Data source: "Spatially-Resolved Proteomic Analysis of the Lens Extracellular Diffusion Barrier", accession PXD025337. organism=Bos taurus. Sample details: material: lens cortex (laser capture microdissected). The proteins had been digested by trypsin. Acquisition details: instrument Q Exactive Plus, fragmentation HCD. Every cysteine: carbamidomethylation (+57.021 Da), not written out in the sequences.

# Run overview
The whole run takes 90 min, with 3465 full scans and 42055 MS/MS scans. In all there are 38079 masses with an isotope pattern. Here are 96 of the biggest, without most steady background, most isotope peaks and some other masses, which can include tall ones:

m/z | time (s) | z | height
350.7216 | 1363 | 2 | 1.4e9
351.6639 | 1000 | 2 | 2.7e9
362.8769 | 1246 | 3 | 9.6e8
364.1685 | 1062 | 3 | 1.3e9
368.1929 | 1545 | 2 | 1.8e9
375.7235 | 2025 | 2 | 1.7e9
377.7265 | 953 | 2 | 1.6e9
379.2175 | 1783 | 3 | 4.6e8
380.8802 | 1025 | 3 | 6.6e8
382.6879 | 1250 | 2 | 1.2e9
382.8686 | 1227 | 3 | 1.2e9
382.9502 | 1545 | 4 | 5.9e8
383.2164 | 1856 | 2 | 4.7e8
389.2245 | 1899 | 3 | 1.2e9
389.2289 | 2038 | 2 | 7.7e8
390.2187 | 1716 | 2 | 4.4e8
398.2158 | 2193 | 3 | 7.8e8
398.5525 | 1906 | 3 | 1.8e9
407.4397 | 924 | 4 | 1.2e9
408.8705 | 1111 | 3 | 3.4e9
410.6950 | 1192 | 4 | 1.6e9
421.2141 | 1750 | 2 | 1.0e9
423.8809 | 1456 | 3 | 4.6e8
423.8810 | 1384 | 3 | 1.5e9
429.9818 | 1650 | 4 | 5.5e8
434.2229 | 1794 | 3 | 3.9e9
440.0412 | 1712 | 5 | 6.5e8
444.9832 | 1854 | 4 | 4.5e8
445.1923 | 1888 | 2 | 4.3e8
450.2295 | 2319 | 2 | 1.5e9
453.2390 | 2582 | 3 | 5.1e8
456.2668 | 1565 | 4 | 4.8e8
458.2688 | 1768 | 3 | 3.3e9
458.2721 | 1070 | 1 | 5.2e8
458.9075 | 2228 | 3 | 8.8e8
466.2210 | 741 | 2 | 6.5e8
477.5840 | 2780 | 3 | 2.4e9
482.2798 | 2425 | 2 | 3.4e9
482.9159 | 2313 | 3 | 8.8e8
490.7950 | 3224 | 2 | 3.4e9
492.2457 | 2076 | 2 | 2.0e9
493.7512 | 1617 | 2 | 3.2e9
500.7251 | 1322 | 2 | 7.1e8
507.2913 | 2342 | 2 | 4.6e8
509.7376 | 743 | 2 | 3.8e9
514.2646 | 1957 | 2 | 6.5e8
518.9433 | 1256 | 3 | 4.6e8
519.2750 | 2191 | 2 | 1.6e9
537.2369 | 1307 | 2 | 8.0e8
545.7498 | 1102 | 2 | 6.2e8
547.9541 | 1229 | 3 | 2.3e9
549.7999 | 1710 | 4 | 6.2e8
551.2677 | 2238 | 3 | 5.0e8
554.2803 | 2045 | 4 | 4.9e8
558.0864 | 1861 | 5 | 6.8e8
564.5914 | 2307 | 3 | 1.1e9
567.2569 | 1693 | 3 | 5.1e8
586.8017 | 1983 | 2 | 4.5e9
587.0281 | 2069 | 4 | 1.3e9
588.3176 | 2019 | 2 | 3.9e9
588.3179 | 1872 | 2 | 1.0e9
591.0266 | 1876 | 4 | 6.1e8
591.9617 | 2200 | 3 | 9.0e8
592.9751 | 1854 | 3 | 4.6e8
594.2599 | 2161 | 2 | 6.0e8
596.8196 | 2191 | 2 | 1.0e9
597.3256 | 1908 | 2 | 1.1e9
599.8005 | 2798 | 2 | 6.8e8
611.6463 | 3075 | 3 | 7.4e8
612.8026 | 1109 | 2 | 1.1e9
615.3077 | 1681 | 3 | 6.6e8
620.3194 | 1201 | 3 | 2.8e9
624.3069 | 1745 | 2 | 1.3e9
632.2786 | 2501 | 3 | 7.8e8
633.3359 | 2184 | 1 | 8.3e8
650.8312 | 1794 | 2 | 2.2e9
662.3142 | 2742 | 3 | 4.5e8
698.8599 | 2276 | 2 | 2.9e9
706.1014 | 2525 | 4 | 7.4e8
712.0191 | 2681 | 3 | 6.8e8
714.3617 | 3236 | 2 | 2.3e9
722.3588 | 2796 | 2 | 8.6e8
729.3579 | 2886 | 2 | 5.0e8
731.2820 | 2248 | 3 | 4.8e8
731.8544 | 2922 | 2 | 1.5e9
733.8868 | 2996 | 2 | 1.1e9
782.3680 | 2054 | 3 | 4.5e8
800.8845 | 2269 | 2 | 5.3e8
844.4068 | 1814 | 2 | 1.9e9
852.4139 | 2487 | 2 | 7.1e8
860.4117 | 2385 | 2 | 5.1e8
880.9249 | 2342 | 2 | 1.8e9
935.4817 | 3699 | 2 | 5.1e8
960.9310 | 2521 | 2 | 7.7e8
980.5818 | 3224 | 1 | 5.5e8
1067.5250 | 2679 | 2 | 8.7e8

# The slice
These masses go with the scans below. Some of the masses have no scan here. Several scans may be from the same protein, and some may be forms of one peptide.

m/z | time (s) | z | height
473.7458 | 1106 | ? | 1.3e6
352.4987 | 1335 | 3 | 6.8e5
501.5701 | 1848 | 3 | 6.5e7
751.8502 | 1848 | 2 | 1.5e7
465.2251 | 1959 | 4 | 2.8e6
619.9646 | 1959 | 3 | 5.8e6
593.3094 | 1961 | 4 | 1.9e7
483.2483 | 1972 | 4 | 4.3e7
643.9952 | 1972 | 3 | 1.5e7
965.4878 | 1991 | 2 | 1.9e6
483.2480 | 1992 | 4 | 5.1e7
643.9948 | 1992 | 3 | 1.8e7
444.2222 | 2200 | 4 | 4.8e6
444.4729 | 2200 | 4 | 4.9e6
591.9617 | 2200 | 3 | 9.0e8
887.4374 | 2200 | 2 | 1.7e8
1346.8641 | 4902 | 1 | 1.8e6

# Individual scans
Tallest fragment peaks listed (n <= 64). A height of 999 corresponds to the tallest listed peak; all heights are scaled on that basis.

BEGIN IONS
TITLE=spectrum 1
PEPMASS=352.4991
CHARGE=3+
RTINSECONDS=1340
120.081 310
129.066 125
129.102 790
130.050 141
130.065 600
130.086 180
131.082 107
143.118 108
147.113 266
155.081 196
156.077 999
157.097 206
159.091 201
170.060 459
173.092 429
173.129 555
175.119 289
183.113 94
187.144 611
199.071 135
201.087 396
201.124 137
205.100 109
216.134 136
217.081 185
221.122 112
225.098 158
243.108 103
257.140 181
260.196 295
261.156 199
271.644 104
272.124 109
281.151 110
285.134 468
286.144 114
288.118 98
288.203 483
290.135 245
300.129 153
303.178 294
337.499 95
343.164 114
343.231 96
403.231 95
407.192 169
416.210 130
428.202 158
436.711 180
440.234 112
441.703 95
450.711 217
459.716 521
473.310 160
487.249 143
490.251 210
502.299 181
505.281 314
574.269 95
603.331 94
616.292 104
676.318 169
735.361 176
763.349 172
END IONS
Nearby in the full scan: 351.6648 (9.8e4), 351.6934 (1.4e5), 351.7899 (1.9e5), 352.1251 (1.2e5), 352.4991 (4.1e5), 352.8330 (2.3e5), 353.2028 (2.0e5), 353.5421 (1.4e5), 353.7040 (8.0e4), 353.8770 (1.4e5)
Identified fragments: 156.077 -> y1+, 459.716 -> y7++, 285.134 -> b2+, 120.081 -> imm. F, 450.711 -> b7++, 159.091 -> imm. W, 257.140 -> a2+, 407.192 -> b6++, 225.098 -> y2-H2O+, 300.129 -> y3+, 221.122 -> b3++, 243.108 -> y2+, 441.703 -> b7-H2O++
Best match: HFREWGSH
Est. probability: 0.99
Other candidates: none
Protein: Beta-crystallin A4 (CRYBA4, P11842)

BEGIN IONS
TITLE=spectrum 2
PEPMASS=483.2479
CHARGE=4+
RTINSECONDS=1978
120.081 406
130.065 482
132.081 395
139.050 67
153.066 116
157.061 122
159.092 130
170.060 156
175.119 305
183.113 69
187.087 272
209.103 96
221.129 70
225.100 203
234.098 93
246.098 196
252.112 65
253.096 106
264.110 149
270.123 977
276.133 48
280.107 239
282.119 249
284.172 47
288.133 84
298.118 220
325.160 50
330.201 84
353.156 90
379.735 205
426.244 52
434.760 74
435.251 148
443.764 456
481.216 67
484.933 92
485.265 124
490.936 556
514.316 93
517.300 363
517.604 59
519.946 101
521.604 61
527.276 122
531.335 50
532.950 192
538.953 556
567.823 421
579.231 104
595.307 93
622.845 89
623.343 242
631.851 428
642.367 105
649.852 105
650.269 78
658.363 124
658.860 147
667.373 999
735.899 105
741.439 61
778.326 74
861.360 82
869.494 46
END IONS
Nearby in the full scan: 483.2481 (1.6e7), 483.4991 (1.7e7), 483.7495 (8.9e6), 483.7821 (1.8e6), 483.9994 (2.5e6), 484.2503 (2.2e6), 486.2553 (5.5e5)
Identified fragments: 667.373 -> y11++, 490.936 -> y12+++, 538.953 -> y14+++, 443.764 -> y7++, 631.851 -> y10++, 567.823 -> y9++, 120.081 -> imm. F, 517.300 -> y8++, 175.119 -> y1+, 282.119 -> internal GSH, 623.343 -> y10-NH3++, 298.118 -> b2-H2O+, 379.735 -> y6++, 225.100 -> internal SH, 264.110 -> internal GSH-H2O, 435.251 -> y7-NH3++, 658.860 -> y11-NH3++, 159.092 -> imm. W, 658.363 -> y11-H2O++, 642.367 -> y5-NH3+, 735.899 -> y12++, 579.231 -> b5-H2O+, 519.946 -> y13+++, 209.103 -> internal HA, 353.156 -> internal GSHA, 622.845 -> y10-H2O++, 330.201 -> y5++, 288.133 -> a2+, 650.269 -> b6-H2O+, 434.760 -> y7-H2O++, 778.326 -> b7-H2O+, 741.439 -> y6-NH3+, 531.335 -> y4+, 276.133 -> internal FQ, 869.494 -> y7-NH3+
Best match: EWGSHAQTFQVQSIRR
Est. probability: 0.99
Other candidates: none
Protein: Beta-crystallin A4 (CRYBA4, P11842)

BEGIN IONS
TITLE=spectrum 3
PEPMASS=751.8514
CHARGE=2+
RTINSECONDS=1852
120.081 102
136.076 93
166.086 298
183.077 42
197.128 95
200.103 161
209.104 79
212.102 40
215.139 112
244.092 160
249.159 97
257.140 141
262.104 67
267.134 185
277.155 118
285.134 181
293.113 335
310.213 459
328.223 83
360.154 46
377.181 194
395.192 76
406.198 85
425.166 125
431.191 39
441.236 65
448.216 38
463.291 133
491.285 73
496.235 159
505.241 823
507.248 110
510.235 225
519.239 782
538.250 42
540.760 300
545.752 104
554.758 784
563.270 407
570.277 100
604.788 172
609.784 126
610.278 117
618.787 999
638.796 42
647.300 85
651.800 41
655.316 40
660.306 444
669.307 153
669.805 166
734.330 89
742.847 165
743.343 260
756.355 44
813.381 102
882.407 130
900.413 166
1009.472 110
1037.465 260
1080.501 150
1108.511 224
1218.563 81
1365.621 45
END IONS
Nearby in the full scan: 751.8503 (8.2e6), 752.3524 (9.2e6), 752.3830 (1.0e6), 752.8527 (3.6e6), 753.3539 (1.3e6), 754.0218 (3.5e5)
Identified fragments: 618.787 -> b10++, 554.758 -> b9++, 519.239 -> b8++, 660.306 -> b11-H2O++, 166.086 -> y1+, 1037.465 -> b8+, 743.343 -> precursor-NH3++, 510.235 -> b8-H2O++, 1108.511 -> b9+, 377.181 -> y3-H2O+, 267.134 -> y2+, 285.134 -> b2+, 669.805 -> b11++ M+1, 900.413 -> b7+, 742.847 -> precursor-H2O++, 200.103 -> internal AQ, 669.307 -> b11++, 257.140 -> a2+, 882.407 -> b7-H2O+, 609.784 -> y10++, 610.278 -> b10-NH3++, 1009.472 -> a8+, 545.752 -> b9-H2O++, 120.081 -> imm. F, 813.381 -> b6+, 570.277 -> b4+, 1218.563 -> y10+, 209.104 -> internal HA, 395.192 -> y3+, 441.236 -> b3+, 1365.621 -> y11+, 756.355 -> b5+, 448.216 -> y4-H2O+
Best match: HFREWGSHAQTF
Est. probability: 0.99
Other candidates: none
Protein: Beta-crystallin A4 (CRYBA4, P11842)

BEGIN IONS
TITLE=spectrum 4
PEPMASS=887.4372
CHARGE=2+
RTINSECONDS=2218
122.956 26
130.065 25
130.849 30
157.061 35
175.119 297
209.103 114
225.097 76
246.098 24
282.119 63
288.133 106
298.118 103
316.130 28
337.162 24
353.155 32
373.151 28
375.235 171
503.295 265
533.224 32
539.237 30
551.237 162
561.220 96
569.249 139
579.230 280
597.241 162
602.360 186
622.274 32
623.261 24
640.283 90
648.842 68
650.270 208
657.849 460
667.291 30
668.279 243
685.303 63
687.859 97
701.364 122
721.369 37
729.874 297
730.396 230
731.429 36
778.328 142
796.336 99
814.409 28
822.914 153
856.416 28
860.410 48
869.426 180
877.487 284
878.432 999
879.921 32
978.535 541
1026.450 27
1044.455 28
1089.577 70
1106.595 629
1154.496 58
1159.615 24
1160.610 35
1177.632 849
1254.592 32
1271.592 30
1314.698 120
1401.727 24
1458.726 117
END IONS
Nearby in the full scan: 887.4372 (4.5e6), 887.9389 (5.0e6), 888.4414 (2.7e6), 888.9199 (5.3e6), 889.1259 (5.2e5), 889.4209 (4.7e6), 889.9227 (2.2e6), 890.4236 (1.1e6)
Against scan 2, this peptide measures about 156.10 Da lighter. Shared peaks include scan 2's y1+. Moved by the same mass, divided by the ion's charge: that scan's y4+ to 375.235 (y3+ here), y12++ to 657.849 (y11++ here).
Identified fragments: 878.432 -> precursor-H2O++, 1177.632 -> y10+, 1106.595 -> y9+, 978.535 -> y8+, 657.849 -> y11++, 175.119 -> y1+, 729.874 -> y13++, 877.487 -> y7+, 579.230 -> b5-H2O+, 503.295 -> y4+, 668.279 -> b6+, 650.270 -> b6-H2O+, 602.360 -> y5+, 375.235 -> y3+, 597.241 -> b5+, 822.914 -> y14++, 778.328 -> b7-H2O+, 569.249 -> a5+, 701.364 -> y12++, 1314.698 -> y11+, 209.103 -> internal HA, 288.133 -> a2+, 298.118 -> b2-H2O+, 796.336 -> b7+, 640.283 -> a6+, 225.097 -> internal SH, 1089.577 -> y9-NH3+, 648.842 -> y11-H2O++, 282.119 -> internal GSH, 1154.496 -> b10-H2O+, 721.369 -> y13-NH3++, 1160.610 -> y10-NH3+, 353.155 -> internal GSHA, 1271.592 -> b11+, 1044.455 -> b9+, 373.151 -> b3+, 316.130 -> b2+, 814.409 -> y14-NH3++, 1026.450 -> b9-H2O+, 1401.727 -> y12+, 1159.615 -> y10-H2O+, 337.162 -> internal HAQ
Best match: EWGSHAQTFQVQSIR
Est. probability: 0.99
Other candidates: none
Protein: Beta-crystallin A4 (CRYBA4, P11842)

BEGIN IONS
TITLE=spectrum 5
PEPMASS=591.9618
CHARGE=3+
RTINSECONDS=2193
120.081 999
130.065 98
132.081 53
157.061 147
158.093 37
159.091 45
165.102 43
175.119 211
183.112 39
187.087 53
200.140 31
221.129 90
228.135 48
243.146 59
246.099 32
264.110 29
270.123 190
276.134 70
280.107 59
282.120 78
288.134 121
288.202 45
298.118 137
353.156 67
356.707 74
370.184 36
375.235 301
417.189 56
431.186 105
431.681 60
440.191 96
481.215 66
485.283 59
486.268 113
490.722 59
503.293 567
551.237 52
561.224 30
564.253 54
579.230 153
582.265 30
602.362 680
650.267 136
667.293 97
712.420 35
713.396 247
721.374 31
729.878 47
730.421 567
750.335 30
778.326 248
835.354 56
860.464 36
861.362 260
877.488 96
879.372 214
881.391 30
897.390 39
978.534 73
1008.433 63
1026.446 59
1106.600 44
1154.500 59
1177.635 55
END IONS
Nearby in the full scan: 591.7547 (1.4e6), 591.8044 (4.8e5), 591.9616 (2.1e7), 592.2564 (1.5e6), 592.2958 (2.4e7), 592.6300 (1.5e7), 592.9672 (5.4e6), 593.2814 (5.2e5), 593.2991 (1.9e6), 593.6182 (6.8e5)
Same neutral mass as scan 4, in a different charge state and at about the same time. The peaks in common include scan 4's y3+, y4+, y5+, y7+, y8+, y9+, y10+ and y13++.
Identified fragments: 120.081 -> imm. F, 602.362 -> y5+, 503.293 -> y4+, 730.421 -> y6+, 375.235 -> y3+, 778.326 -> b7-H2O+, 713.396 -> y6-NH3+, 879.372 -> b8-H2O+, 175.119 -> y1+, 579.230 -> b5-H2O+, 298.118 -> b2-H2O+, 650.267 -> b6-H2O+, 288.134 -> a2+, 486.268 -> y4-NH3+, 877.488 -> y7+, 440.191 -> b8-H2O++, 282.120 -> internal GSH, 356.707 -> y6-H2O++, 978.534 -> y8+, 276.134 -> internal FQ, 353.156 -> internal GSHA, 1026.446 -> b9-H2O+, 1154.500 -> b10-H2O+, 485.283 -> y4-H2O+, 243.146 -> y4-H2O++, 1177.635 -> y10+, 228.135 -> internal QV, 729.878 -> y13++, 288.202 -> y2+, 159.091 -> imm. W, 1106.600 -> y9+, 897.390 -> b8+, 158.093 -> y1-NH3+, 860.464 -> y7-NH3+, 200.140 -> internal QV-CO, 264.110 -> internal GSH-H2O
Best match: EWGSHAQTFQVQSIR
Est. probability: 0.99
Other candidates: none
Protein: Beta-crystallin A4 (CRYBA4, P11842)

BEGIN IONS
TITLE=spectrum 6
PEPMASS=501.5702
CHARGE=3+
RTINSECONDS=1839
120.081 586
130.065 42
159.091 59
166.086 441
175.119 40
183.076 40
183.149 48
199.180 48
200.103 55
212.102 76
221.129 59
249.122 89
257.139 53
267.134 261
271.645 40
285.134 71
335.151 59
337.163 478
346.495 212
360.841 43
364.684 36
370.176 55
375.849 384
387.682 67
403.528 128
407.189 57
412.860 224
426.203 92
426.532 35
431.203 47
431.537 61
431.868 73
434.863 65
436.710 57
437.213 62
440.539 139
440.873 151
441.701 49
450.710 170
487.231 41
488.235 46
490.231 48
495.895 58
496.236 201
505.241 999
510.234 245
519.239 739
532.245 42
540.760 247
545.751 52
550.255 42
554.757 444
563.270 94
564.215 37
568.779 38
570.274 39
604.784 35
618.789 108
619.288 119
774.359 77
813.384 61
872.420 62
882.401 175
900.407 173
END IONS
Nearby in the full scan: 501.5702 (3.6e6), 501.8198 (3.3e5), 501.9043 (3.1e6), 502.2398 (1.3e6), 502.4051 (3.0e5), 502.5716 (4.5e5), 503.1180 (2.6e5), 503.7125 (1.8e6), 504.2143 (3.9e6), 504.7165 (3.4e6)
Same neutral mass as scan 3, in a different charge state and at about the same time. Recurring here: scan 3's b4+, b6+, b7+, b8++, b9++, b10++, y1+ and y2+.
Identified fragments: 519.239 -> b8++, 120.081 -> imm. F, 337.163 -> internal HAQ, 554.757 -> b9++, 166.086 -> y1+, 267.134 -> y2+, 510.234 -> b8-H2O++, 882.401 -> b7-H2O+, 900.407 -> b7+, 450.710 -> b7++, 619.288 -> b10++ M+1, 618.789 -> b10++, 249.122 -> y2-H2O+, 285.134 -> b2+, 872.420 -> a7+, 813.384 -> b6+, 159.091 -> imm. W, 495.895 -> precursor-NH3+++, 407.189 -> b6++, 200.103 -> internal AQ, 370.176 -> b5-NH3++, 257.139 -> a2+, 545.751 -> b9-H2O++, 441.701 -> b7-H2O++, 570.274 -> b4+
Best match: HFREWGSHAQTF
Est. probability: 0.99
Other candidates: none
Protein: Beta-crystallin A4 (CRYBA4, P11842)

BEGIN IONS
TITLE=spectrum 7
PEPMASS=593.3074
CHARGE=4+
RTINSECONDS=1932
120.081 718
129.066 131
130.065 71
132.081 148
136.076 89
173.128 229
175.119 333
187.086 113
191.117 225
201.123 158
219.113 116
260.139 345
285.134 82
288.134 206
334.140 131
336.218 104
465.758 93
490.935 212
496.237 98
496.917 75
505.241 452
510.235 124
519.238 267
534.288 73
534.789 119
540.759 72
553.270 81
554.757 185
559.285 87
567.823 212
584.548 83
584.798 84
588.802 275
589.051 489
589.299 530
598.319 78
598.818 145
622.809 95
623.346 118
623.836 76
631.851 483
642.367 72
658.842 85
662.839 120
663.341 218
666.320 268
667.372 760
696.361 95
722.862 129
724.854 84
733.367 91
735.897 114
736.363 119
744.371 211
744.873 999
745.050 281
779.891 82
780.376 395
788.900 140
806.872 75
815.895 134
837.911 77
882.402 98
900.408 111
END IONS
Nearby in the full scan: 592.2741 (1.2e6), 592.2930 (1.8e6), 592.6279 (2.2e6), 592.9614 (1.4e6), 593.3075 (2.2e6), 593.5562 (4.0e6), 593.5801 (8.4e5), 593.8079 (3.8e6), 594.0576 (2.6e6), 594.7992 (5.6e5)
Against scan 2, this peptide measures about 440.24 Da heavier. The peaks in common include that scan's y1+, y9++, y10++, y11++, y12++ and y12+++.
Identified fragments: 667.372 -> y11++, 120.081 -> imm. F, 589.299 -> precursor-NH3++++ M+1, 589.051 -> precursor-NH3++++, 631.851 -> y10++, 505.241 -> internal QTFQ, 175.119 -> y1+, 745.050 -> y18+++, 588.802 -> precursor-H2O++++, 519.238 -> b8++, 567.823 -> y9++, 490.935 -> y12+++, 554.757 -> b9++, 510.235 -> b8-H2O++, 735.897 -> y12++, 900.408 -> b7+, 882.402 -> b7-H2O+, 285.134 -> b2+, 806.872 -> b13++, 642.367 -> y5-NH3+
Best match: HFREWGSHAQTFQVQSIRR
Est. probability: 0.90
Other candidates: none
Protein: Beta-crystallin A4 (CRYBA4, P11842)

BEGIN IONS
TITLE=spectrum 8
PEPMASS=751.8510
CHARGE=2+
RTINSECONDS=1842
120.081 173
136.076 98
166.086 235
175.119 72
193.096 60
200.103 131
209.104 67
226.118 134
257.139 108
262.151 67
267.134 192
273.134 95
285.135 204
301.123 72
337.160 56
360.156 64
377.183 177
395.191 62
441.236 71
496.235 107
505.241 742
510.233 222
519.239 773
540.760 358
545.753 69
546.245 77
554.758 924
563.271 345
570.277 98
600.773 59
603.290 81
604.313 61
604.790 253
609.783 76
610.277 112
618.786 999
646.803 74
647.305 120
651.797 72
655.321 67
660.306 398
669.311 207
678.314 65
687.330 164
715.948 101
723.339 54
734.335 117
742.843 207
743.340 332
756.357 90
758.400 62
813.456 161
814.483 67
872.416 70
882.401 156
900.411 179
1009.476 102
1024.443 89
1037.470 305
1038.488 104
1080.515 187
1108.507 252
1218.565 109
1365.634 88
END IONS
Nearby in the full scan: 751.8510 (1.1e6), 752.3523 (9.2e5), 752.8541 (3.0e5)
Same precursor as scan 3 and at about the same time. Shared peaks include that scan's b10++, b11++, y1+, y2+, y3+, y10+, y10++ and y11+.
Identified fragments: 618.786 -> b10++, 554.758 -> b9++, 519.239 -> b8++, 660.306 -> b11-H2O++, 743.340 -> precursor-NH3++, 1037.470 -> b8+, 1108.507 -> b9+, 166.086 -> y1+, 510.233 -> b8-H2O++, 669.311 -> b11++, 742.843 -> precursor-H2O++, 285.135 -> b2+, 267.134 -> y2+, 1080.515 -> a9+, 900.411 -> b7+, 377.183 -> y3-H2O+, 120.081 -> imm. F, 882.401 -> b7-H2O+, 200.103 -> internal AQ, 610.277 -> b10-NH3++, 1218.565 -> y10+, 257.139 -> a2+, 1009.476 -> a8+, 570.277 -> b4+, 756.357 -> b5+, 1365.634 -> y11+, 603.290 -> y5+, 546.245 -> b9-NH3++, 609.783 -> y10++, 441.236 -> b3+, 872.416 -> a7+, 545.753 -> b9-H2O++, 209.104 -> internal HA, 395.191 -> y3+, 337.160 -> internal HAQ
Best match: HFREWGSHAQTF
Est. probability: 0.99
Other candidates: none
Protein: Beta-crystallin A4 (CRYBA4, P11842)

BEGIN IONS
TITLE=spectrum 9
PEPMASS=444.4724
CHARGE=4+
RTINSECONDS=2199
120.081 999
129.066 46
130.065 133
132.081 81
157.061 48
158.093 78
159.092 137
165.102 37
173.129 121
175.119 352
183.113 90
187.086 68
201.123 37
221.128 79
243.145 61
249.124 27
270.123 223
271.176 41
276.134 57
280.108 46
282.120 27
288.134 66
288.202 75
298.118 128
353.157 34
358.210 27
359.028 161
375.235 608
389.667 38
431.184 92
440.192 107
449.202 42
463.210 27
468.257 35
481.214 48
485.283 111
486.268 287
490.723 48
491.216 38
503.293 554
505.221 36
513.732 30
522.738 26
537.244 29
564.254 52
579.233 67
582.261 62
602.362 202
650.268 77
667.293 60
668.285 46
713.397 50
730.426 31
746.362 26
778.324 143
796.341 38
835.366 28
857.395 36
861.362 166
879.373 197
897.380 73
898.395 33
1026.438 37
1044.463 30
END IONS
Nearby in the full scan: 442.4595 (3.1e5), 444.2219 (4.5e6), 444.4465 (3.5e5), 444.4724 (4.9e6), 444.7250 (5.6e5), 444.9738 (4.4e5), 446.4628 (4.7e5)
Identified fragments: 120.081 -> imm. F, 375.235 -> y3+, 503.293 -> y4+, 175.119 -> y1+, 486.268 -> y4-NH3+, 602.362 -> y5+, 879.373 -> b8-H2O+, 778.324 -> b7-H2O+, 159.092 -> imm. W, 298.118 -> b2-H2O+, 173.129 -> internal SI-CO, 485.283 -> y4-H2O+, 440.192 -> b8-H2O++, 183.113 -> internal SI-H2O, 221.128 -> internal TF-CO, 158.093 -> y1-NH3+, 650.268 -> b6-H2O+, 288.202 -> y2+, 897.380 -> b8+, 579.233 -> b5-H2O+, 288.134 -> a2+, 243.145 -> y4-H2O++, 276.134 -> internal FQ, 713.397 -> y6-NH3+, 668.285 -> b6+, 449.202 -> b8++, 271.176 -> y2-NH3+, 796.341 -> b7+, 389.667 -> b7-H2O++, 201.123 -> internal SI, 1026.438 -> b9-H2O+, 353.157 -> internal GSHA, 730.426 -> y6+, 1044.463 -> b9+, 513.732 -> b9-H2O++, 249.124 -> internal TF, 358.210 -> y3-NH3+, 282.120 -> internal GSH, 522.738 -> b9++
Best match: EWGSHAQTFQVQSIR selected as M+1
Est. probability: 0.99
Other candidates: none
Protein: Beta-crystallin A4 (CRYBA4, P11842)

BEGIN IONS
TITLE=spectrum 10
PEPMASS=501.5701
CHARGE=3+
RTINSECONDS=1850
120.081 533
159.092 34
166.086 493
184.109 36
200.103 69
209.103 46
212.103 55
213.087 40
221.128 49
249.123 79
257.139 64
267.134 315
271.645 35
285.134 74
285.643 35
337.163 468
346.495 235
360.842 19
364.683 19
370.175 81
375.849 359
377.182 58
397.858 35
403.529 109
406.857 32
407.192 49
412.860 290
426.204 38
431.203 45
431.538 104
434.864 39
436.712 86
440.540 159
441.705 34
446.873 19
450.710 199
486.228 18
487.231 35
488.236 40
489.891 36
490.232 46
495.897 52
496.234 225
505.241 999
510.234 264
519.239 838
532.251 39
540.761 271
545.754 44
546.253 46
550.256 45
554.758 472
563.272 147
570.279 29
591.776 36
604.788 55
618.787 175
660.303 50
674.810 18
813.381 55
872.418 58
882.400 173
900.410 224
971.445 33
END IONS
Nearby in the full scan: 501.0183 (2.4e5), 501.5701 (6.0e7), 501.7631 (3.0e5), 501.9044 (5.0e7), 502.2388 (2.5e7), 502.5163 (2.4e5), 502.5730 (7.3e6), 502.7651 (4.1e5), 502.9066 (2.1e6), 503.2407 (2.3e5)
Same neutral mass as scan 3, at another charge and at about the same time. Recurring here: scan 3's b4+, b6+, b7+, b8++, b9++, b10++, y1+ and y2+.
Identified fragments: 519.239 -> b8++, 120.081 -> imm. F, 166.086 -> y1+, 554.758 -> b9++, 337.163 -> internal HAQ, 267.134 -> y2+, 510.234 -> b8-H2O++, 900.410 -> b7+, 450.710 -> b7++, 618.787 -> b10++, 882.400 -> b7-H2O+, 249.123 -> y2-H2O+, 285.134 -> b2+, 200.103 -> internal AQ, 257.139 -> a2+, 377.182 -> y3-H2O+, 872.418 -> a7+, 813.381 -> b6+, 495.897 -> precursor-NH3+++, 660.303 -> b11-H2O++, 407.192 -> b6++, 209.103 -> internal HA, 546.253 -> b9-H2O++ M+1, 545.754 -> b9-H2O++, 285.643 -> b4++, 441.705 -> b7-H2O++, 159.092 -> imm. W, 406.857 -> y10+++, 570.279 -> b4+, 674.810 -> y11-NH3++
Best match: HFREWGSHAQTF
Est. probability: 0.99
Other candidates: none
Protein: Beta-crystallin A4 (CRYBA4, P11842)

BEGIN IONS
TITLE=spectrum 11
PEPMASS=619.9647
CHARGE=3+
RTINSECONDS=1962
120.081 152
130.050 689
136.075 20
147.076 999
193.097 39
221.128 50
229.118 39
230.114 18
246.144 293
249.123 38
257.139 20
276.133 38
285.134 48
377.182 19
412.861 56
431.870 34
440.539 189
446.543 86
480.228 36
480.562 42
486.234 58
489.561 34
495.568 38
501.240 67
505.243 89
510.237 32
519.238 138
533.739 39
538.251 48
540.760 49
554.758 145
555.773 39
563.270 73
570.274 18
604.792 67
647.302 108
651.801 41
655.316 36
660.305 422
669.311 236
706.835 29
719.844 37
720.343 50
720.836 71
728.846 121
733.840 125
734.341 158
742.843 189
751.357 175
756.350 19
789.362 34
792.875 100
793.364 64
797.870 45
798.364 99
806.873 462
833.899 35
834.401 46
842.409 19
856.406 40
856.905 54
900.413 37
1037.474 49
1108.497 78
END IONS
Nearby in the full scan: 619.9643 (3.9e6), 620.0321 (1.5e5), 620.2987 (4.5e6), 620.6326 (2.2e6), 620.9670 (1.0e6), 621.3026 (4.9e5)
Against scan 6, the neutral mass is about 355.18 Da heavier. Recurring here: that scan's b2+, b4+, b7+, b8++ and b9++.
Identified fragments: 147.076 -> y1+, 130.050 -> y1-NH3+, 806.873 -> b13++, 660.305 -> b11-H2O++, 246.144 -> y2+, 669.311 -> b11++, 742.843 -> b12++, 734.341 -> b12-H2O++ M+1, 120.081 -> imm. F, 554.758 -> b9++, 519.238 -> b8++, 733.840 -> b12-H2O++, 798.364 -> b13-NH3++, 505.243 -> internal QTFQ, 1108.497 -> b9+, 856.905 -> b14++ M+1, 221.128 -> internal TF-CO, 1037.474 -> b8+, 285.134 -> b2+, 797.870 -> b13-H2O++, 856.406 -> b14++, 229.118 -> y2-NH3+, 249.123 -> internal TF, 276.133 -> internal FQ, 900.413 -> b7+, 510.237 -> b8-H2O++, 257.139 -> a2+, 377.182 -> internal QTF, 756.350 -> b5+, 230.114 -> internal QT, 570.274 -> b4+
Best match: HFREWGSHAQTFQVQ
Est. probability: 0.99
Other candidates: none
Protein: Beta-crystallin A4 (CRYBA4, P11842)

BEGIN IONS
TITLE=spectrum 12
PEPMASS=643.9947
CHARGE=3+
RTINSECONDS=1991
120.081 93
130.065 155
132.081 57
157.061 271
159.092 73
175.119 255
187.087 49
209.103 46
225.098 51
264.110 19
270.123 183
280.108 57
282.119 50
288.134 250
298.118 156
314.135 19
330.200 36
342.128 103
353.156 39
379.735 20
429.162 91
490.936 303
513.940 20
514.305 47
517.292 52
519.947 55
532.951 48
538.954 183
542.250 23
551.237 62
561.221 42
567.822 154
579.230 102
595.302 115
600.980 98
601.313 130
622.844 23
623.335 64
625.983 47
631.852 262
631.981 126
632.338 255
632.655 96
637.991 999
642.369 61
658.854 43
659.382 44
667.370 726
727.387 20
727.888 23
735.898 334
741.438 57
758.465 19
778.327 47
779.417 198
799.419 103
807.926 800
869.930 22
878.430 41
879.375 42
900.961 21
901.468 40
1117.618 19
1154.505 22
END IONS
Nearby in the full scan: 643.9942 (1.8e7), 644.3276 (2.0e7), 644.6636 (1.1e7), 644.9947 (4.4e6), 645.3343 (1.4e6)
Same neutral mass as scan 2, at another charge and at about the same time. Recurring here: scan 2's y6++, y8++, y9++, y10++, y11++, y12++, y13+++ and y14+++.
Identified fragments: 637.991 -> precursor-H2O+++, 807.926 -> y14++, 667.370 -> y11++, 735.898 -> y12++, 631.852 -> y10++, 175.119 -> y1+, 288.134 -> a2+, 779.417 -> y13++, 538.954 -> y14+++, 298.118 -> b2-H2O+, 567.822 -> y9++, 601.313 -> y15+++ M+1, 799.419 -> y14-NH3++, 579.230 -> b5-H2O+, 600.980 -> y15+++, 120.081 -> imm. F, 159.092 -> imm. W, 623.335 -> y10-NH3++, 642.369 -> y5-NH3+, 741.438 -> y6-NH3+, 519.947 -> y13+++, 517.292 -> y8++, 225.098 -> internal SH, 282.119 -> internal GSH, 778.327 -> b7-H2O+, 514.305 -> y4-NH3+, 209.103 -> internal HA, 658.854 -> y11-NH3++, 879.375 -> b8-H2O+, 878.430 -> b15++, 901.468 -> y15++ M+1, 353.156 -> internal GSHA, 330.200 -> y5++, 622.844 -> y10-H2O++, 727.888 -> y12-NH3++ M+1, 1154.505 -> b10-H2O+, 900.961 -> y15++, 727.387 -> y12-NH3++, 379.735 -> y6++, 1117.618 -> y9-NH3+, 758.465 -> y6+, 264.110 -> internal GSH-H2O
Best match: EWGSHAQTFQVQSIRR
Est. probability: 0.99
Other candidates: none
Protein: Beta-crystallin A4 (CRYBA4, P11842)

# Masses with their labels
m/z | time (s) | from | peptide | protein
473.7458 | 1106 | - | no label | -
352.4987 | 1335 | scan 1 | HFREWGSH | CRYBA4
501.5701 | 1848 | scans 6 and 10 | HFREWGSHAQTF | CRYBA4
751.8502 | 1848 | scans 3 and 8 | HFREWGSHAQTF | CRYBA4
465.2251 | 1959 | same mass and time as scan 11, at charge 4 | HFREWGSHAQTFQVQ | CRYBA4
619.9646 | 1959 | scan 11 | HFREWGSHAQTFQVQ | CRYBA4
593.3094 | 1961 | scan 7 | HFREWGSHAQTFQVQSIRR | CRYBA4
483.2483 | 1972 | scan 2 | EWGSHAQTFQVQSIRR | CRYBA4
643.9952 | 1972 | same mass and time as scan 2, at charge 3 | EWGSHAQTFQVQSIRR | CRYBA4
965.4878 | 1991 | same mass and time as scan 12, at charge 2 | EWGSHAQTFQVQSIRR | CRYBA4
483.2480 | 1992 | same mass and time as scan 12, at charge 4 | EWGSHAQTFQVQSIRR | CRYBA4
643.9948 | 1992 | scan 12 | EWGSHAQTFQVQSIRR | CRYBA4
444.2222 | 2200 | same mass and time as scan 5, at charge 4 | EWGSHAQTFQVQSIR | CRYBA4
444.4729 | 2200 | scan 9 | EWGSHAQTFQVQSIR selected as M+1 | CRYBA4
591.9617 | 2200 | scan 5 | EWGSHAQTFQVQSIR | CRYBA4
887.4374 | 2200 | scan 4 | EWGSHAQTFQVQSIR | CRYBA4
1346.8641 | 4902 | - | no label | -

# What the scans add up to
- Scans 1, 2, 3, 4, 5, 6, 7, 8, 9, 10, 11 and 12: 6 peptides of Beta-crystallin A4 (CRYBA4, P11842). These scans cover residues 189-207 of its 210 residues.